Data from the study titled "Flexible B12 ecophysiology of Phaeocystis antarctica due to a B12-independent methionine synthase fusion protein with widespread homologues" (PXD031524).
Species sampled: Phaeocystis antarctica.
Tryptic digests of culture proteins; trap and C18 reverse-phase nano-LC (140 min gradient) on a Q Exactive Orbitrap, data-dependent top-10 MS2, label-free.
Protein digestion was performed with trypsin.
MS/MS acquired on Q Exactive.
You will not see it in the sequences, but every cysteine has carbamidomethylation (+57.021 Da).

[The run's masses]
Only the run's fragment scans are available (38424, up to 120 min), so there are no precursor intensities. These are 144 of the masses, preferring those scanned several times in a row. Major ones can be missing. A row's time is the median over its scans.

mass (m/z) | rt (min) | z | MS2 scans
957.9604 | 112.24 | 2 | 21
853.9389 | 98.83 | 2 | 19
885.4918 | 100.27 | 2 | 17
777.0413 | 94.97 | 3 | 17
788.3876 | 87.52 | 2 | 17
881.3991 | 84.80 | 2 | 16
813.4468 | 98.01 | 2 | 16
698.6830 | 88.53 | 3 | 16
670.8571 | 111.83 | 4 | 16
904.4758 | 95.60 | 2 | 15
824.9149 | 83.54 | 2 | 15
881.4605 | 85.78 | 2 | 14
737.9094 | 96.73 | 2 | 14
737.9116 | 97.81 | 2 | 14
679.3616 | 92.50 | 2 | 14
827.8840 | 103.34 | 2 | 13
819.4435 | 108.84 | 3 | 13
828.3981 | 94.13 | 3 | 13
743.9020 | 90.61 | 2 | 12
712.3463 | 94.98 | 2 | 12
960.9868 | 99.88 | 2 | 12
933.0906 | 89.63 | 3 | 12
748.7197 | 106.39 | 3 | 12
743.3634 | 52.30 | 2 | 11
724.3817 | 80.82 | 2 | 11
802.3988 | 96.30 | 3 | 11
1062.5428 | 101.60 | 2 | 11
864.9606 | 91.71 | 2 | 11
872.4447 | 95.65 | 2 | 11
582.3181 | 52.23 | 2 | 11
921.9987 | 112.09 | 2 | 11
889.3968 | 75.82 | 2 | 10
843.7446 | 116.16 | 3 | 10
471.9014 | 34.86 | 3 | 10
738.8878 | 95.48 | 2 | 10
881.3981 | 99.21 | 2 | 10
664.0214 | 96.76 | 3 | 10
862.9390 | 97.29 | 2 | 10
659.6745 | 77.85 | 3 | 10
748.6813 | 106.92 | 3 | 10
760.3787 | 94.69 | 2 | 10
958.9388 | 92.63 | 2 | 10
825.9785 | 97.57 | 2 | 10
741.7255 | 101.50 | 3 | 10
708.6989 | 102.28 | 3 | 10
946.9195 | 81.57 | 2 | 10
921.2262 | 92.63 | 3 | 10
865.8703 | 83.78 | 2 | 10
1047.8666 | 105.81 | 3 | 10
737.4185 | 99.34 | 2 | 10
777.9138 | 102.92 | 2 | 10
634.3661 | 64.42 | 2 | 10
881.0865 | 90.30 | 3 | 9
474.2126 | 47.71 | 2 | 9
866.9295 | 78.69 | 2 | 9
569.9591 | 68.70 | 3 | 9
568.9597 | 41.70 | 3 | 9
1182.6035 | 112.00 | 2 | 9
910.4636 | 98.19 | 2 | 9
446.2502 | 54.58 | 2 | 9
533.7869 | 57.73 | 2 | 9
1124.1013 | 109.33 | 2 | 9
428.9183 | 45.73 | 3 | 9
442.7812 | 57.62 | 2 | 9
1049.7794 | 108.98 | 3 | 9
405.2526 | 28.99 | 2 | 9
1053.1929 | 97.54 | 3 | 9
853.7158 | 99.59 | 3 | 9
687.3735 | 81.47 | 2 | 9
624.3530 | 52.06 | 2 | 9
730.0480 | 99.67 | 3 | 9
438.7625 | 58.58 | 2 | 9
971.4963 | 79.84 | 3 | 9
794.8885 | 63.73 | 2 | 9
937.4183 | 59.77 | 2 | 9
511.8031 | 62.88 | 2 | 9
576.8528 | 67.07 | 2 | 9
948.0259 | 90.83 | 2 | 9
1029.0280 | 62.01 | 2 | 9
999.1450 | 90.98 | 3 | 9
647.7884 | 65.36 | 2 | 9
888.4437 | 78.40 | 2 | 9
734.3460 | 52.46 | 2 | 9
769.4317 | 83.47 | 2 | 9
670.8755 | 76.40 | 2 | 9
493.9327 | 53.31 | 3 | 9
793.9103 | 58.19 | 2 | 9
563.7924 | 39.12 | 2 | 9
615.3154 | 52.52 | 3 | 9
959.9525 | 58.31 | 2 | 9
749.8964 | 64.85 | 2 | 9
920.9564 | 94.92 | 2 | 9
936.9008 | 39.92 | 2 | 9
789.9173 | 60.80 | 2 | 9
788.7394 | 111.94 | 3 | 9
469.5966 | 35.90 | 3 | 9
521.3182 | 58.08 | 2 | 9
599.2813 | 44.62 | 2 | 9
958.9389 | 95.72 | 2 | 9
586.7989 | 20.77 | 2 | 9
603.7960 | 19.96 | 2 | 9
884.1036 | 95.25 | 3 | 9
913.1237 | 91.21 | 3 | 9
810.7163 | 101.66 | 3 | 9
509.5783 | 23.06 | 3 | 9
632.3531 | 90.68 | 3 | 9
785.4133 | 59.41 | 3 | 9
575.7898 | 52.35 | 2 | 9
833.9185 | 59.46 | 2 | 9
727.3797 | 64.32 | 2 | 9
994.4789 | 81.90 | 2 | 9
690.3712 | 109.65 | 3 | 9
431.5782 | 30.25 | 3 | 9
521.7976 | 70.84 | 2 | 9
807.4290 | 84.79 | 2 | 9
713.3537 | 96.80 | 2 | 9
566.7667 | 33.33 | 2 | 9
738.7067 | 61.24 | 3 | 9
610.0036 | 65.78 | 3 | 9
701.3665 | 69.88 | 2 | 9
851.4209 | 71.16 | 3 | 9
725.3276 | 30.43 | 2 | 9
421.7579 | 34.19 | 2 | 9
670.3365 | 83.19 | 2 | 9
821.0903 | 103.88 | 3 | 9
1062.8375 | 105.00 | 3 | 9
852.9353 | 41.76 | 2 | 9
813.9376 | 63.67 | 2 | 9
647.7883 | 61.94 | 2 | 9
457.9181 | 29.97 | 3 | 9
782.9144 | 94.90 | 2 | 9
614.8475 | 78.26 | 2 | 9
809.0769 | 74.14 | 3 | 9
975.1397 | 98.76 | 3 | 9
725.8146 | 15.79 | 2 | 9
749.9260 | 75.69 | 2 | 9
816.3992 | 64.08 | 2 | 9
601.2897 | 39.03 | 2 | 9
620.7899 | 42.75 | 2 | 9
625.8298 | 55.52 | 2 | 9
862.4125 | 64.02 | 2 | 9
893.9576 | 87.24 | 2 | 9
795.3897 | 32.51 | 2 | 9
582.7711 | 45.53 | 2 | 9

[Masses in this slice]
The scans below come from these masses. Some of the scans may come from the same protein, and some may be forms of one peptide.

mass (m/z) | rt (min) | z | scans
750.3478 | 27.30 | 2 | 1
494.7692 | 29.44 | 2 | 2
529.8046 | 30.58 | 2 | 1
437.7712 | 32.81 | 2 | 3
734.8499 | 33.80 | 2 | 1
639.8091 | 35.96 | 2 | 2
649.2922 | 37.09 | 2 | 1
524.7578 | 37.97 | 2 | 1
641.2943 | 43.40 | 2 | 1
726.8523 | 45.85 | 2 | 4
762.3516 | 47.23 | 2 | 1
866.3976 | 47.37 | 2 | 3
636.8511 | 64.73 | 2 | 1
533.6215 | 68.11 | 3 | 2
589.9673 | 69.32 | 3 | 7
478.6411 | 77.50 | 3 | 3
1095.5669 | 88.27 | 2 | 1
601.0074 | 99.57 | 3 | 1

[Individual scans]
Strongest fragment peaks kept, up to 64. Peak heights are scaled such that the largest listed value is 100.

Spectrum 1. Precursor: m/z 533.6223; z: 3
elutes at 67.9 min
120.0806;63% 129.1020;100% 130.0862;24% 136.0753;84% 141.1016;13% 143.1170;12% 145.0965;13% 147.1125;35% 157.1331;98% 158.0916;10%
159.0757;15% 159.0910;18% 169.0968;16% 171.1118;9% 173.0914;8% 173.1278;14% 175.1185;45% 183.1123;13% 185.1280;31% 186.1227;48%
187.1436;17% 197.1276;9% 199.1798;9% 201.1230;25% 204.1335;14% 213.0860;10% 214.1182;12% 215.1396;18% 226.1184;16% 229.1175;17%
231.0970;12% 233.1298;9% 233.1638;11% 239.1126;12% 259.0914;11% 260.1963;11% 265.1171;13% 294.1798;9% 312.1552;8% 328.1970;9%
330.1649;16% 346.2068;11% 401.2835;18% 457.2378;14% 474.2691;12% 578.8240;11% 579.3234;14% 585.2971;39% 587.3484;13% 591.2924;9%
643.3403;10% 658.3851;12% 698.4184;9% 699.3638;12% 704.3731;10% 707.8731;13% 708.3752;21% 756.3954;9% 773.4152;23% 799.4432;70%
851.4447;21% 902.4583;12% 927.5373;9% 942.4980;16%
Ranked matches:
1. AIEETGAKPWDLIR, near certain
Annotated peaks:
y1: 175.1185
y3: 401.2835
y6: 799.4432
y7: 927.5373
y10(2+): 578.8240
y11(2+): 643.3403
y12(2+): 707.8731
b2: 185.1280
y1-NH3: 158.0916
a2: 157.1331
Imm-W: 159.0910
y10(2+) 13C: 579.3234
y12(2+) 13C: 708.3752

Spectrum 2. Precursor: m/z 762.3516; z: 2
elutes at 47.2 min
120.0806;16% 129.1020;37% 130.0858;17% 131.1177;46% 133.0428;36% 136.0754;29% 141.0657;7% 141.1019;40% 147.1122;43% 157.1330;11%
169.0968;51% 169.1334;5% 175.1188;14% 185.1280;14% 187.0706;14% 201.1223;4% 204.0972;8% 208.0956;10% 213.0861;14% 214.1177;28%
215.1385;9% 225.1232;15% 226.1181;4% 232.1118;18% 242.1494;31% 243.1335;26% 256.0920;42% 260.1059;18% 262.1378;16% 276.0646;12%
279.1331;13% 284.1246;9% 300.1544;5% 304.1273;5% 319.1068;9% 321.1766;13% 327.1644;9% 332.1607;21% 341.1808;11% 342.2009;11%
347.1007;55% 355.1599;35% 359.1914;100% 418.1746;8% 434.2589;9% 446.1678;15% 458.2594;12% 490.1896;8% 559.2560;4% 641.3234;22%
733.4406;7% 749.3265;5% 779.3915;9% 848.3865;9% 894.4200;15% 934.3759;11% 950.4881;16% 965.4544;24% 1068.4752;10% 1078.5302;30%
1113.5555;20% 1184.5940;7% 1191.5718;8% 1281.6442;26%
Ranked matches:
1. ADCVIADASYVPDK, near certain
Annotated peaks:
y1: 147.1122
y2: 262.1378
y3: 359.1914
y4: 458.2594
y7: 779.3915
y8: 894.4200
y9: 965.4544
y10: 1078.5302
b2: 187.0706
b3: 347.1007
b4: 446.1678
b5: 559.2560
y1-H2O: 129.1020
y1-NH3: 130.0858
y3-H2O: 341.1808
a3: 319.1068
a4: 418.1746
int. IAD: 300.1544
Imm-C(cam): 133.0428
Imm-Y: 136.0754

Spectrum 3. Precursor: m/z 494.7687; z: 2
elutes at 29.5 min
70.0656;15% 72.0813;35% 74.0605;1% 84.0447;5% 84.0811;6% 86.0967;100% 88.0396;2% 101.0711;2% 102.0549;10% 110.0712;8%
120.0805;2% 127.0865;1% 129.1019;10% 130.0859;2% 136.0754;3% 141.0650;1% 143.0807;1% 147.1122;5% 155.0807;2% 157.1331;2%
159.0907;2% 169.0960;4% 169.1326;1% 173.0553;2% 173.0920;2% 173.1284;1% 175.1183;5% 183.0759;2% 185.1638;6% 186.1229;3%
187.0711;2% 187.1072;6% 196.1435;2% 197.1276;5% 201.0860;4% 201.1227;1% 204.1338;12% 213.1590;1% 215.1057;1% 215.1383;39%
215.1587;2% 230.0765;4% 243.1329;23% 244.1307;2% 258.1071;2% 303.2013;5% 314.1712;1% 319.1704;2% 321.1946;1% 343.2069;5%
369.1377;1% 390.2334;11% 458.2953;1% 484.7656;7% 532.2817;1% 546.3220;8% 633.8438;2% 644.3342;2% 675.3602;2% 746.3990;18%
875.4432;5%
Ranked matches:
1. LEAEGVSVGK, near certain
Annotated peaks:
y1: 147.1122
y2: 204.1338
y3: 303.2013
y4: 390.2334
y6: 546.3220
y7: 675.3602
y8: 746.3990
y9: 875.4432
b2: 243.1329
b3: 314.1712
y1-H2O: 129.1019
y1-NH3: 130.0859
y2-H2O: 186.1229
y2-NH3: 187.1072
a2: 215.1383
int. EA-CO: 173.0920
int. EA-H2O: 183.0759
int. EG: 187.0711
int. EA: 201.0860
int. AEG: 258.1071
Imm-V: 72.0813
Imm-E-H2O: 84.0447
Imm-K-NH3: 84.0811
Imm-L/I: 86.0967
Imm-E: 102.0549

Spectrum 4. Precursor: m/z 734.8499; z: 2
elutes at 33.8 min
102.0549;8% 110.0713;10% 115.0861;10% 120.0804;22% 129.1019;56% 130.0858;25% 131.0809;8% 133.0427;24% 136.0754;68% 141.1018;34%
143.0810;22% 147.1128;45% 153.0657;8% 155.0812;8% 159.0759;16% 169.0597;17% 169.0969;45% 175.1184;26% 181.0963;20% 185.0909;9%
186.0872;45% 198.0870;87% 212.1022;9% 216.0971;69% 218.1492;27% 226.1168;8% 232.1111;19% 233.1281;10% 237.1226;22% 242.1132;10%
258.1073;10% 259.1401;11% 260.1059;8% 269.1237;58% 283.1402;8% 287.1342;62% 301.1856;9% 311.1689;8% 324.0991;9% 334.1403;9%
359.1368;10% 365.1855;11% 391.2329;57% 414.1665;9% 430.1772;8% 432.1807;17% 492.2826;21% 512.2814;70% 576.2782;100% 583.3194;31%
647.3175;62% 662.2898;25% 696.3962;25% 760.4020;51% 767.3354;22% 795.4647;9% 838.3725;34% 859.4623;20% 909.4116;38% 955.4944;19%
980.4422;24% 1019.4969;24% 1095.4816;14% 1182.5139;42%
Ranked matches:
1. ANTYCVIAPNM[Oxidation]AK, near certain
Annotated peaks:
y1: 147.1128
y2: 218.1492
y3: 365.1855
y5: 576.2782
y6: 647.3175
y7: 760.4020
y8: 859.4623
y9: 1019.4969
b2: 186.0872
b3: 287.1342
y1-H2O: 129.1019
y1-NH3: 130.0858
y3-CH4SO: 301.1856
y5-CH4SO: 512.2814
y6-CH4SO: 583.3194
b2-NH3: 169.0597
b3-H2O: 269.1237
a3: 259.1401
int. APN: 283.1402
int. PNM[Oxidation]: 359.1368
int. APNM[Oxidation]: 430.1772
Imm-C(cam): 133.0427
Imm-Y: 136.0754

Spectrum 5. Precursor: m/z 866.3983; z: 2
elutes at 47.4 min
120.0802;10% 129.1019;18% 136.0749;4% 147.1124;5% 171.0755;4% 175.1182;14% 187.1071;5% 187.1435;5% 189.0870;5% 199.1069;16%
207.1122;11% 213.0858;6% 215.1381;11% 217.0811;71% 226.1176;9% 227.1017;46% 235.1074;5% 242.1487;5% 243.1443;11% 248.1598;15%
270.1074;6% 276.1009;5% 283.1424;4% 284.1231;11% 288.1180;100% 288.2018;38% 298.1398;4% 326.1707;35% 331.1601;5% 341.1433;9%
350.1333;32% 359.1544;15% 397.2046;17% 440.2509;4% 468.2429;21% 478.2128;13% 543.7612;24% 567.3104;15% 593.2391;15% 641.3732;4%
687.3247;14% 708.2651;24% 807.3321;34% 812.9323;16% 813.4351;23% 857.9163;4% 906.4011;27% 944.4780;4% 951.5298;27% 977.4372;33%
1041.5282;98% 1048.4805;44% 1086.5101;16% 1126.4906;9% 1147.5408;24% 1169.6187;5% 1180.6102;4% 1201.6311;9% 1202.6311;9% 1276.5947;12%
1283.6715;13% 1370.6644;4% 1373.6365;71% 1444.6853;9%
Ranked matches:
1. TDAAPEVAAVVDDDDTK, near certain
Annotated peaks:
y1: 147.1124
y2: 248.1598
y4: 478.2128
y5: 593.2391
y6: 708.2651
y7: 807.3321
y8: 906.4011
y9: 977.4372
y10: 1048.4805
y11: 1147.5408
y12: 1276.5947
y13: 1373.6365
y13(2+): 687.3247
y14: 1444.6853
b2: 217.0811
b3: 288.1180
b4: 359.1544
y1-H2O: 129.1019
b3-H2O: 270.1074
b4-H2O: 341.1433
a2: 189.0870
a4: 331.1601
int. PE-CO: 199.1069
int. PE: 227.1017
int. VAA: 242.1487
int. APE: 298.1398
int. PEV: 326.1707
int. APEV: 397.2046
int. PEVAA: 468.2429
int. PEVAAV: 567.3104
Another precursor seems to contribute: SFDVNKPGQEVQDLR, charge 2, m/z 866.44; its peaks: y1 175.1182, b2 235.1074, y2 288.2018, b3 350.1333, y8 944.4780, y9 1041.5282, y10 1169.6187, y11 1283.6715

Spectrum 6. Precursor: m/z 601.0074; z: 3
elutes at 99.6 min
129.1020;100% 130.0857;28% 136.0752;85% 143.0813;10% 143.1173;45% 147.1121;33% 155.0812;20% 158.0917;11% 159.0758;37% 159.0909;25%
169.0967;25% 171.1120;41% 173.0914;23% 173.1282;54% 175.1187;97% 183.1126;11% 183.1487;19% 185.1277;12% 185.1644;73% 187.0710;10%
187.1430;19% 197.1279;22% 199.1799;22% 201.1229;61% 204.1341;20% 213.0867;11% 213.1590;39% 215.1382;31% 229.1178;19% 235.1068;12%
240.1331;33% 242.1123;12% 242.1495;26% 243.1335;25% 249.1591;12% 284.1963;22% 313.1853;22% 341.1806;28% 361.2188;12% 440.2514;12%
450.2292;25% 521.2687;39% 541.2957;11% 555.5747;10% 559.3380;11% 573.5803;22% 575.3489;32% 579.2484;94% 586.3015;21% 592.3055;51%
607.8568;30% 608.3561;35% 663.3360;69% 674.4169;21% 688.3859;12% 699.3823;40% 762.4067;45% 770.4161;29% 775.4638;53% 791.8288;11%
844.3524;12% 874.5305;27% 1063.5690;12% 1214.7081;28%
Ranked matches:
1. TGTVDIPDKVTVTIVSR, near certain
Annotated peaks:
y1: 175.1187
y3: 361.2188
y5: 575.3489
y6: 674.4169
y7: 775.4638
y8: 874.5305
y11: 1214.7081
y11(2+): 607.8568
b2: 159.0758
y1-NH3: 158.0917
b3-H2O: 242.1123
b4-H2O: 341.1806
int. PDKV: 440.2514
int. PDKVT: 541.2957
y11(2+) 13C: 608.3561

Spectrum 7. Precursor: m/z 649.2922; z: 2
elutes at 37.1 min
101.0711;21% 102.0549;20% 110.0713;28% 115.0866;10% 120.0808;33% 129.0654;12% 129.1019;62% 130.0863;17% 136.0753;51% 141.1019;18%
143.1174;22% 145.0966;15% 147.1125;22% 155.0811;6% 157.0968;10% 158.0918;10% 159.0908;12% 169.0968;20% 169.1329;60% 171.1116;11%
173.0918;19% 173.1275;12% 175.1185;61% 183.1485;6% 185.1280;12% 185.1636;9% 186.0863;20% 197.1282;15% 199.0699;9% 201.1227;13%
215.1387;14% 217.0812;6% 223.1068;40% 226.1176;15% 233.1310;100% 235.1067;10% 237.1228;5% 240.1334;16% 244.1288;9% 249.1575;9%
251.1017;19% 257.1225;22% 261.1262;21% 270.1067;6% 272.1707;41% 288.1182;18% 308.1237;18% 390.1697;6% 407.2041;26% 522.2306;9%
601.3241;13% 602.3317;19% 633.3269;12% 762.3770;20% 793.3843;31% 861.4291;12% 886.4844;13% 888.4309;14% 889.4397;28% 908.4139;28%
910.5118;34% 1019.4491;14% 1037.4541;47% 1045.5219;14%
Ranked matches:
1. M[Oxidation]IEDGTLDTMR, near certain
Annotated peaks:
y1: 175.1185
y3: 407.2041
y4: 522.2306
y7: 793.3843
y8: 908.4139
y9: 1037.4541
b2: 261.1262
b3: 390.1697
y1-NH3: 158.0918
y9-H2O: 1019.4491
b2-CH4SO: 197.1282
a2: 233.1310
Imm-E: 102.0549

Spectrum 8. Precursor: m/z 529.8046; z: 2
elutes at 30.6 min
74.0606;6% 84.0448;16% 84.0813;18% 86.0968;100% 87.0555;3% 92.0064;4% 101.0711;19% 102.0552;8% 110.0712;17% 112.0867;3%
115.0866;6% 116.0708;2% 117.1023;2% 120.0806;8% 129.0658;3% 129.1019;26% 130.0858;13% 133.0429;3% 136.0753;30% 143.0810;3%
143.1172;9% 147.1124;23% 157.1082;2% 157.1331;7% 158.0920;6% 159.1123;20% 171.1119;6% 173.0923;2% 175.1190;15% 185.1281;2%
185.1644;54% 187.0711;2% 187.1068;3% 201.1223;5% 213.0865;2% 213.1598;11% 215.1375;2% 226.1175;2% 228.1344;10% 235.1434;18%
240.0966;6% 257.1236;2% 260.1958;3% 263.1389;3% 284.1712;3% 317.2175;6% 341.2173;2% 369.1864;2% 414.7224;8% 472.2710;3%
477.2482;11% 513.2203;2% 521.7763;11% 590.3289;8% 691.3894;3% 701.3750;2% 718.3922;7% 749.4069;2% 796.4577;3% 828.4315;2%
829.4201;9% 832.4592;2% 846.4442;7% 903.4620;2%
Ranked matches:
1. LVQQICAVK, near certain
Annotated peaks:
y1: 147.1124
y3: 317.2175
y4: 477.2482
y5: 590.3289
y6: 718.3922
y7: 846.4442
b2: 213.1598
b3: 341.2173
y1-H2O: 129.1019
y1-NH3: 130.0858
y7-NH3: 829.4201
a2: 185.1644
int. AV-CO: 143.1172
int. AV: 171.1119
int. VQ: 228.1344
int. QQ: 257.1236
Imm-Q-NH3: 84.0448
Imm-K-NH3: 84.0813
Imm-L/I: 86.0968
Imm-Q: 101.0711
Imm-C(cam): 133.0429

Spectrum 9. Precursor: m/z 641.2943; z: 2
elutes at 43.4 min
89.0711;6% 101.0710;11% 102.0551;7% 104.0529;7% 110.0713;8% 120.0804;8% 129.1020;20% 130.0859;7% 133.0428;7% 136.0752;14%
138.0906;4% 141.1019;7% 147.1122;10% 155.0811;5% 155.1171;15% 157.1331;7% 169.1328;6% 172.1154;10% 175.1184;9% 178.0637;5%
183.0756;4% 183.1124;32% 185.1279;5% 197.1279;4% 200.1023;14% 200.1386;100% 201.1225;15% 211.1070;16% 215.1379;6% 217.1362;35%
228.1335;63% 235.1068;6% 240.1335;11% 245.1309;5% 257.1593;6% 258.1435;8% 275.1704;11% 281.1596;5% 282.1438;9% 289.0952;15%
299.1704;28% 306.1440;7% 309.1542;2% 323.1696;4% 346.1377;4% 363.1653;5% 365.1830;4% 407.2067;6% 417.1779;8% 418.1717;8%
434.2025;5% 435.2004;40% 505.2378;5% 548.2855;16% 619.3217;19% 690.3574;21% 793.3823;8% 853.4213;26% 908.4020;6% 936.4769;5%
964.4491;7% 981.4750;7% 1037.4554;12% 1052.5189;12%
Compared with scan 7, the neutral mass is about 16.00 Da lighter. The peaks in common include that scan's y1, y3, y7, y8 and y9. Moved by the same mass: that scan's b2 to 245.1309.
Ranked matches:
1. MIEDGTLDTMR, very likely
Annotated peaks:
y1: 175.1184
y3: 407.2067
y7: 793.3823
y8: 908.4020
y9: 1037.4554
b2: 245.1309
y5-H2O(2+): 309.1542
a2: 217.1362
Imm-E: 102.0551
Imm-M: 104.0529
Another precursor seems to contribute: NLAQYAAICQK, charge 2, m/z 640.33; its peaks: y1 147.1122, b2 228.1335, y2 275.1704, b3 299.1704, y3 435.2004, y4 548.2855, y5 619.3217, y6 690.3574, y7 853.4213, y8 981.4750, y9 1052.5189

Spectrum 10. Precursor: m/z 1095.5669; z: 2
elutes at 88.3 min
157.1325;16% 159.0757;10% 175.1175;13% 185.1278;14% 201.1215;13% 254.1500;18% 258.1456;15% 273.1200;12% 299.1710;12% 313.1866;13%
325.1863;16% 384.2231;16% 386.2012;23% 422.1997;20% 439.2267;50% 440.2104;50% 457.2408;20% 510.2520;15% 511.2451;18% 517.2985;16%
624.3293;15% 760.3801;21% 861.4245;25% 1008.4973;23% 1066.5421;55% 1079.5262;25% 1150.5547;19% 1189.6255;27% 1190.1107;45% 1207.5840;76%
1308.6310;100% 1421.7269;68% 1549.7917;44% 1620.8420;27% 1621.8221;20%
Ranked matches:
1. AISANLAQLTGAAFTNEQIEK, very likely
Annotated peaks:
y4: 517.2985
y6: 760.3801
y7: 861.4245
y8: 1008.4973
y9: 1079.5262
y10: 1150.5547
y11: 1207.5840
y12: 1308.6310
y13: 1421.7269
y14: 1549.7917
y15: 1620.8420
b2: 185.1278
b5: 457.2408
y2-H2O: 258.1456
b3-H2O: 254.1500
b4-H2O: 325.1863
b5-H2O: 439.2267
b5-NH3: 440.2104
b7-NH3: 624.3293
a2: 157.1325
int. SA: 159.0757
int. IS: 201.1215
int. SAN: 273.1200
int. ANL: 299.1710
int. LAQ: 313.1866
int. ISAN: 386.2012

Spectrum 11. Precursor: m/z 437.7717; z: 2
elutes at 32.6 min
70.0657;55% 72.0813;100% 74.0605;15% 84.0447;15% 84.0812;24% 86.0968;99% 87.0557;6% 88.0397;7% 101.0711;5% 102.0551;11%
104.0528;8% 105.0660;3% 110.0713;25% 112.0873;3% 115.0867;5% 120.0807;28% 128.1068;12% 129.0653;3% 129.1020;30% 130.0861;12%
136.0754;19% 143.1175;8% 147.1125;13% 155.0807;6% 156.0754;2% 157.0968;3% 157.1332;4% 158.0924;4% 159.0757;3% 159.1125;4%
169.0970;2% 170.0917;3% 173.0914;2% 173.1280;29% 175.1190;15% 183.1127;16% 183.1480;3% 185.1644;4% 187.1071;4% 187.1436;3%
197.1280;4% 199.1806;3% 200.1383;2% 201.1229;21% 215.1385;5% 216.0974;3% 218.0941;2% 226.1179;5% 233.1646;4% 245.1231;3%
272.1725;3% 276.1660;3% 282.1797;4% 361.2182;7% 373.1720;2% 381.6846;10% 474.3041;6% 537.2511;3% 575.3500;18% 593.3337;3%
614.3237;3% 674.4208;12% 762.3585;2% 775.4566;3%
Against scan 6, the neutral mass is about 926.47 Da lighter. The peaks in common include scan 6's y1, y3, y5, y6 and y7.
Ranked matches:
1. VTVTIVSR, near certain
Annotated peaks:
y1: 175.1190
y3: 361.2182
y4: 474.3041
y5: 575.3500
y6: 674.4208
y7: 775.4566
b2: 201.1229
y1-NH3: 158.0924
y2-NH3: 245.1231
b2-H2O: 183.1127
b3-H2O: 282.1797
a2: 173.1280
int. VS-CO: 159.1125
int. VS-H2O: 169.0970
int. VS: 187.1071
int. TI-CO: 187.1436
int. TI-H2O: 197.1280
int. TI: 215.1385
Imm-V: 72.0813
Imm-T: 74.0605
Imm-L/I: 86.0968
Imm-R-NH3: 112.0873

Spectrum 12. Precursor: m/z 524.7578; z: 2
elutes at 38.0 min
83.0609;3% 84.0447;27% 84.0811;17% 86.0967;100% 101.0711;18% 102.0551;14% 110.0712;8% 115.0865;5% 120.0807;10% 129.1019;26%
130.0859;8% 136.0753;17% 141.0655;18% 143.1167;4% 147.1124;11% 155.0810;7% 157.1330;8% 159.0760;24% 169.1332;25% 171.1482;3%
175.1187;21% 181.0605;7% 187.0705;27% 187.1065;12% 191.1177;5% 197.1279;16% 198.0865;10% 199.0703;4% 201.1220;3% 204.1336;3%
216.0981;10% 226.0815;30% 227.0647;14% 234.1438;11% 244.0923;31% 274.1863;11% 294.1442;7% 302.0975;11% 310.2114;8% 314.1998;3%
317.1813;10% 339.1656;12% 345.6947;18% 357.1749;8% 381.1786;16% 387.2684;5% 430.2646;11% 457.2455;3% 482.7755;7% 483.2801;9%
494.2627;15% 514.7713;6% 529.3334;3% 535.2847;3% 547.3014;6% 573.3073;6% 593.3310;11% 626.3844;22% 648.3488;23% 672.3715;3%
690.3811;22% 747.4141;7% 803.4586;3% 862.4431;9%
Ranked matches:
1. GEDVTCLVR, near certain
Annotated peaks:
y1: 175.1187
y2: 274.1863
y3: 387.2684
y4: 547.3014
y5: 648.3488
y6: 747.4141
y7: 862.4431
b2: 187.0705
b3: 302.0975
a2: 159.0760
Imm-E-H2O: 84.0447
Imm-L/I: 86.0967
Imm-E: 102.0551

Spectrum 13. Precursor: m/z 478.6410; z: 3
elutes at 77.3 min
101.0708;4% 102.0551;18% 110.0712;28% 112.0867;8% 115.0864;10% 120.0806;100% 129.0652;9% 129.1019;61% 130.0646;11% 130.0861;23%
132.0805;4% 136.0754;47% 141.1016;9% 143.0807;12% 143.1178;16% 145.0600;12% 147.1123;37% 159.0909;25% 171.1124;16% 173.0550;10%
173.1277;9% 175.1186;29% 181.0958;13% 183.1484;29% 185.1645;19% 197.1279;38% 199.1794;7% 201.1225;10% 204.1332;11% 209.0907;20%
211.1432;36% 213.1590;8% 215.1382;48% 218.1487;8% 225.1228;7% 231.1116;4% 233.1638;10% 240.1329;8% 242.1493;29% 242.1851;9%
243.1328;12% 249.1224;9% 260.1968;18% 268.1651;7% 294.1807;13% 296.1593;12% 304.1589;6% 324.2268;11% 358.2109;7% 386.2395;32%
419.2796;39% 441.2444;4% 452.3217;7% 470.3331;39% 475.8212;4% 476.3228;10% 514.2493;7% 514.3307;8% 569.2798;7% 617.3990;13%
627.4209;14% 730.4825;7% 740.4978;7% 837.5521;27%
Ranked matches:
1. ELAAVLPLLKPAAK, near certain
Annotated peaks:
y1: 147.1123
y2: 218.1487
y4: 386.2395
y5: 514.3307
y6: 627.4209
y7: 740.4978
y8: 837.5521
y8(2+): 419.2796
y9(2+): 475.8212
b2: 243.1328
y1-H2O: 129.1019
y1-NH3: 130.0861
y2-NH3: 201.1225
b2-H2O: 225.1228
b3-H2O: 296.1593
a1: 102.0551
a2: 215.1382
int. PAA: 240.1329
int. AAV: 242.1493
int. LPL: 324.2268
int. PLLK: 452.3217

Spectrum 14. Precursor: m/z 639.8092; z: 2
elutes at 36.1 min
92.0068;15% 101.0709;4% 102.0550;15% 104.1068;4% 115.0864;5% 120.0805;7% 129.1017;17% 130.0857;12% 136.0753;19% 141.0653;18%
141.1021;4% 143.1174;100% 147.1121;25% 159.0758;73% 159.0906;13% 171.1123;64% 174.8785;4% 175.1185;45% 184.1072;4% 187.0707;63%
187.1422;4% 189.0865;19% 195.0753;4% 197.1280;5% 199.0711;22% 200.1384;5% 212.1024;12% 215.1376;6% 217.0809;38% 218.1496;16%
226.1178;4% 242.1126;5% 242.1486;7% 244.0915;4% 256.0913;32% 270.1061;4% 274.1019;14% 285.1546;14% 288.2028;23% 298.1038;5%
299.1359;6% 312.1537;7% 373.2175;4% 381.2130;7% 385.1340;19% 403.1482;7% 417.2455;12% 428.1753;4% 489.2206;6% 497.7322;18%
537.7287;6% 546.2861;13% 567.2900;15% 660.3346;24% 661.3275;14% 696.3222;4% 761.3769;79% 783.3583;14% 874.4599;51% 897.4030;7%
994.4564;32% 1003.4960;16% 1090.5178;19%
Ranked matches:
1. AVNPNSEWYAK, near certain
Annotated peaks:
y1: 147.1121
y2: 218.1496
y3: 381.2130
y4: 567.2900
y6: 783.3583
y7: 897.4030
y8: 994.4564
y8(2+): 497.7322
b2: 171.1123
b3: 285.1546
y1-H2O: 129.1017
y1-NH3: 130.0857
y2-H2O: 200.1384
y8-NH3(2+): 489.2206
a2: 143.1174
int. PNS: 299.1359
int. PNSE: 428.1753
Imm-E: 102.0550
Imm-Y: 136.0753
Imm-W: 159.0906

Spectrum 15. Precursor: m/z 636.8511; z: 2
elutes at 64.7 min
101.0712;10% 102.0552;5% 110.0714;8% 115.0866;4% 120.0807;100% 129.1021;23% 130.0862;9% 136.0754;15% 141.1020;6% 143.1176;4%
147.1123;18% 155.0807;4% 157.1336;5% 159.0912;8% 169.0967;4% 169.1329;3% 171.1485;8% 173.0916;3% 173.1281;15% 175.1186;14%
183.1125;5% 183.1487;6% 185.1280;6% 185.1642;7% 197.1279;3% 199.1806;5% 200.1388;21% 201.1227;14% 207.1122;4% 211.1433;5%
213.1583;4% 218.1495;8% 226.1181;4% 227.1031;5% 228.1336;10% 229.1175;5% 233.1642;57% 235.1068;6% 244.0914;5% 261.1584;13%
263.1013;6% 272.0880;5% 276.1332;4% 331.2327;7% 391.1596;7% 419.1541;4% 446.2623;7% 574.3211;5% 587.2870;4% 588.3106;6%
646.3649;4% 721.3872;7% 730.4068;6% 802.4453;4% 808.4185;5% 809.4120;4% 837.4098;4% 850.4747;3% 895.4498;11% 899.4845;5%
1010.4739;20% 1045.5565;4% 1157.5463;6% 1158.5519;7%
Ranked matches:
1. NIATAITPSAWK, very likely
Annotated peaks:
y1: 147.1123
y5: 588.3106
y7: 802.4453
y10: 1045.5565
b2: 228.1336
y1-H2O: 129.1021
y1-NH3: 130.0862
a2: 200.1388
Imm-W: 159.0912

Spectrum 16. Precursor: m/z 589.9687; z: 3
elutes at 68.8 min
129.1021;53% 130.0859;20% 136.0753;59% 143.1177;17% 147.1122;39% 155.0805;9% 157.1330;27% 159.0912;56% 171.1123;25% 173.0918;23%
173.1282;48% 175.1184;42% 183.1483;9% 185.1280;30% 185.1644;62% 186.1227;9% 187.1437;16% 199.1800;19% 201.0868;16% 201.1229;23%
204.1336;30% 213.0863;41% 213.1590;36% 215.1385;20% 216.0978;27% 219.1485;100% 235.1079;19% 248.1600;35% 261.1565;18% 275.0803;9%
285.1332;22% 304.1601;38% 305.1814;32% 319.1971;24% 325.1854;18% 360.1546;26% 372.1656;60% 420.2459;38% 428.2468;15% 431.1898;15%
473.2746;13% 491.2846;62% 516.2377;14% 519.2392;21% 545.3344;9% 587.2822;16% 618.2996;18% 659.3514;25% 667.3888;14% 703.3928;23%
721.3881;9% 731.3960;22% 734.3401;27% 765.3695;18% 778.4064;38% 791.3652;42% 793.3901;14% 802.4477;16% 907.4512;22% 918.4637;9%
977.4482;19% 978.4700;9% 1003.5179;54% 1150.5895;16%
Ranked matches:
1. FVYAHFPINCTITGK, very likely
Annotated peaks:
y1: 147.1122
y2: 204.1336
y3: 305.1814
y7: 793.3901
y9: 1003.5179
y10: 1150.5895
b5: 618.2996
b6: 765.3695
y1-H2O: 129.1021
y1-NH3: 130.0859
y2-H2O: 186.1227
y4-NH3(2+): 201.1229
a2: 219.1485
int. PIN: 325.1854
int. YAH: 372.1656
Imm-Y: 136.0753

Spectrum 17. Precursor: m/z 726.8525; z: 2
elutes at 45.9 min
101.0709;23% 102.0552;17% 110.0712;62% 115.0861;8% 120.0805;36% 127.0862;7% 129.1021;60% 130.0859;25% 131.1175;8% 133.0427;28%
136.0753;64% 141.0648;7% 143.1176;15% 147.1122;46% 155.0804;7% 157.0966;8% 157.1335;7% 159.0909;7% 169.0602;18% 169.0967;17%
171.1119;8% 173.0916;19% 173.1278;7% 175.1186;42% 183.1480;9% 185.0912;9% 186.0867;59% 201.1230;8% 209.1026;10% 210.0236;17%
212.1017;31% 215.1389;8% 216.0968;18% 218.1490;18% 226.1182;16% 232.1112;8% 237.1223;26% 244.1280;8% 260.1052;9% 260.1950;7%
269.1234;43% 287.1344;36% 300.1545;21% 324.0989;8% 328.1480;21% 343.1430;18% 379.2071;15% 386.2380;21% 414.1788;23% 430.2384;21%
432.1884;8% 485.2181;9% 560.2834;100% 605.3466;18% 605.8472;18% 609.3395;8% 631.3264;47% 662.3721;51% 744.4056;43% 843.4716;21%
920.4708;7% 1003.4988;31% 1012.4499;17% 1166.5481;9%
Compared with scan 4, this peptide measures about 15.99 Da lighter. Recurring here: that scan's b2, b3, y1 and y2. Shifted by that mass: that scan's y5 to 560.2834, y6 to 631.3264, y7 to 744.4056, y8 to 843.4716, y9 to 1003.4988.
Ranked matches:
1. ANTYCVIAPNMAK, near certain
Annotated peaks:
y1: 147.1122
y2: 218.1490
y5: 560.2834
y6: 631.3264
y7: 744.4056
y8: 843.4716
y9: 1003.4988
b2: 186.0867
b3: 287.1344
y1-H2O: 129.1021
y1-NH3: 130.0859
y2-NH3: 201.1230
b2-NH3: 169.0602
b3-H2O: 269.1234
b4-H2O: 432.1884
int. AP: 169.0967
int. PN: 212.1017
int. NT: 216.0968
int. CV-CO: 232.1112
int. CV: 260.1052
int. YC: 324.0989
int. PNM: 343.1430
int. APNM: 414.1788
Imm-C(cam): 133.0427
Imm-Y: 136.0753

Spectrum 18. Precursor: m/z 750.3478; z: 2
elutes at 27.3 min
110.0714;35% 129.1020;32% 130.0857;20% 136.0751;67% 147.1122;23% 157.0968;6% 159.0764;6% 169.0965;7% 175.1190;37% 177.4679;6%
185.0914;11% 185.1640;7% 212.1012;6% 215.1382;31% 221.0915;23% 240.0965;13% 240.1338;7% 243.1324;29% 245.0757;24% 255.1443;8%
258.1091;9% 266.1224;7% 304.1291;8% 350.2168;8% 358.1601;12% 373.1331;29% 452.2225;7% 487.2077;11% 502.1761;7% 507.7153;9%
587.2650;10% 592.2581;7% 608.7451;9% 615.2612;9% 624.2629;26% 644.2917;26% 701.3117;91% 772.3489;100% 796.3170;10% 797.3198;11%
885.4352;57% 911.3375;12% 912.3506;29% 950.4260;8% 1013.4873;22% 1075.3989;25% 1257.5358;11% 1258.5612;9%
Ranked matches:
1. IEDEQLAGGGMSHR, near certain
Annotated peaks:
y1: 175.1190
y5: 587.2650
y6: 644.2917
y7: 701.3117
y8: 772.3489
y9: 885.4352
y10: 1013.4873
b2: 243.1324
b3: 358.1601
b4: 487.2077
b5: 615.2612
a2: 215.1382
int. EQ-H2O: 240.0965
int. ED: 245.0757
int. EQ: 258.1091
int. DEQ: 373.1331
int. EDEQ: 502.1761
Imm-H: 110.0714

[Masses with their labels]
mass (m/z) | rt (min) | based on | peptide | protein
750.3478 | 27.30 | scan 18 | IEDEQLAGGGMSHR | 4-hydroxy-tetrahydrodipicolinate reductase (A0A7S0ER89)
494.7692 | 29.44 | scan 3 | LEAEGVSVGK | Uncharacterized protein (A0A7S0HBY1)
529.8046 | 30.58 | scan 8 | LVQQICAVK | Large ribosomal subunit protein uL6 alpha-beta domain-containing protein (A0A7S0HTH0)
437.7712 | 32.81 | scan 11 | VTVTIVSR | Large ribosomal subunit protein uL6 alpha-beta domain-containing protein (A0A7S0HTH0)
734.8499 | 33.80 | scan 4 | ANTYCVIAPNM[Oxidation]AK | 4-hydroxy-tetrahydrodipicolinate reductase (A0A7S0ER89)
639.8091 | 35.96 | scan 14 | AVNPNSEWYAK | 4-hydroxy-tetrahydrodipicolinate reductase (A0A7S0ER89)
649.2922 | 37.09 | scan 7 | M[Oxidation]IEDGTLDTMR | Xylose isomerase (A0A7S0HR57)
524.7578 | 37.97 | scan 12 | GEDVTCLVR | NAD(P)-binding domain-containing protein (A0A7S0F645)
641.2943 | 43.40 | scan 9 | MIEDGTLDTMR | Xylose isomerase (A0A7S0HR57)
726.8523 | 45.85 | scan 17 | ANTYCVIAPNMAK | 4-hydroxy-tetrahydrodipicolinate reductase (A0A7S0ER89)
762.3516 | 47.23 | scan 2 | ADCVIADASYVPDK | Rab GDP dissociation inhibitor (A0A7S0HHQ9)
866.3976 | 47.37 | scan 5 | TDAAPEVAAVVDDDDTK | Uncharacterized protein (A0A7S0EGB2)
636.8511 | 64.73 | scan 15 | NIATAITPSAWK | AB hydrolase-1 domain-containing protein (A0A7S0HTZ8)
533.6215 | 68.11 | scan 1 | AIEETGAKPWDLIR | AB hydrolase-1 domain-containing protein (A0A7S0HTZ8)
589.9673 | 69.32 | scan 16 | FVYAHFPINCTITGK | Large ribosomal subunit protein uL6 alpha-beta domain-containing protein (A0A7S0HTH0)
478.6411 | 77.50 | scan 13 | ELAAVLPLLKPAAK | Rab GDP dissociation inhibitor (A0A7S0HHQ9)
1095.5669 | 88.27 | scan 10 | AISANLAQLTGAAFTNEQIEK | 4-hydroxy-tetrahydrodipicolinate reductase (A0A7S0ER89)
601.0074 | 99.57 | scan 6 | TGTVDIPDKVTVTIVSR | Large ribosomal subunit protein uL6 alpha-beta domain-containing protein (A0A7S0HTH0)

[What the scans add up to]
- Scans 1 and 15: 2 peptides of AB hydrolase-1 domain-containing protein (PANT1444_LOCUS14426, A0A7S0HTZ8). These scans cover residues 97-108 and 229-242 of its 430 residues.
- Scans 2 and 13: 2 peptides of Rab GDP dissociation inhibitor (PANT1444_LOCUS5469, A0A7S0HHQ9). These scans cover residues 331-344 and 427-440 of its 495 residues.
- Scans 4, 10, 14, 17 and 18: 4 peptides of 4-hydroxy-tetrahydrodipicolinate reductase (PANT1444_LOCUS11339, A0A7S0ER89). These scans cover residues 113-123, 147-159, 203-223 and 226-239 of its 315 residues.
- Scans 6, 8, 11 and 16: 4 peptides of Large ribosomal subunit protein uL6 alpha-beta domain-containing protein (PANT1444_LOCUS13911, A0A7S0HTH0). These scans cover residues 25-41, 110-124 and 176-184 of its 206 residues.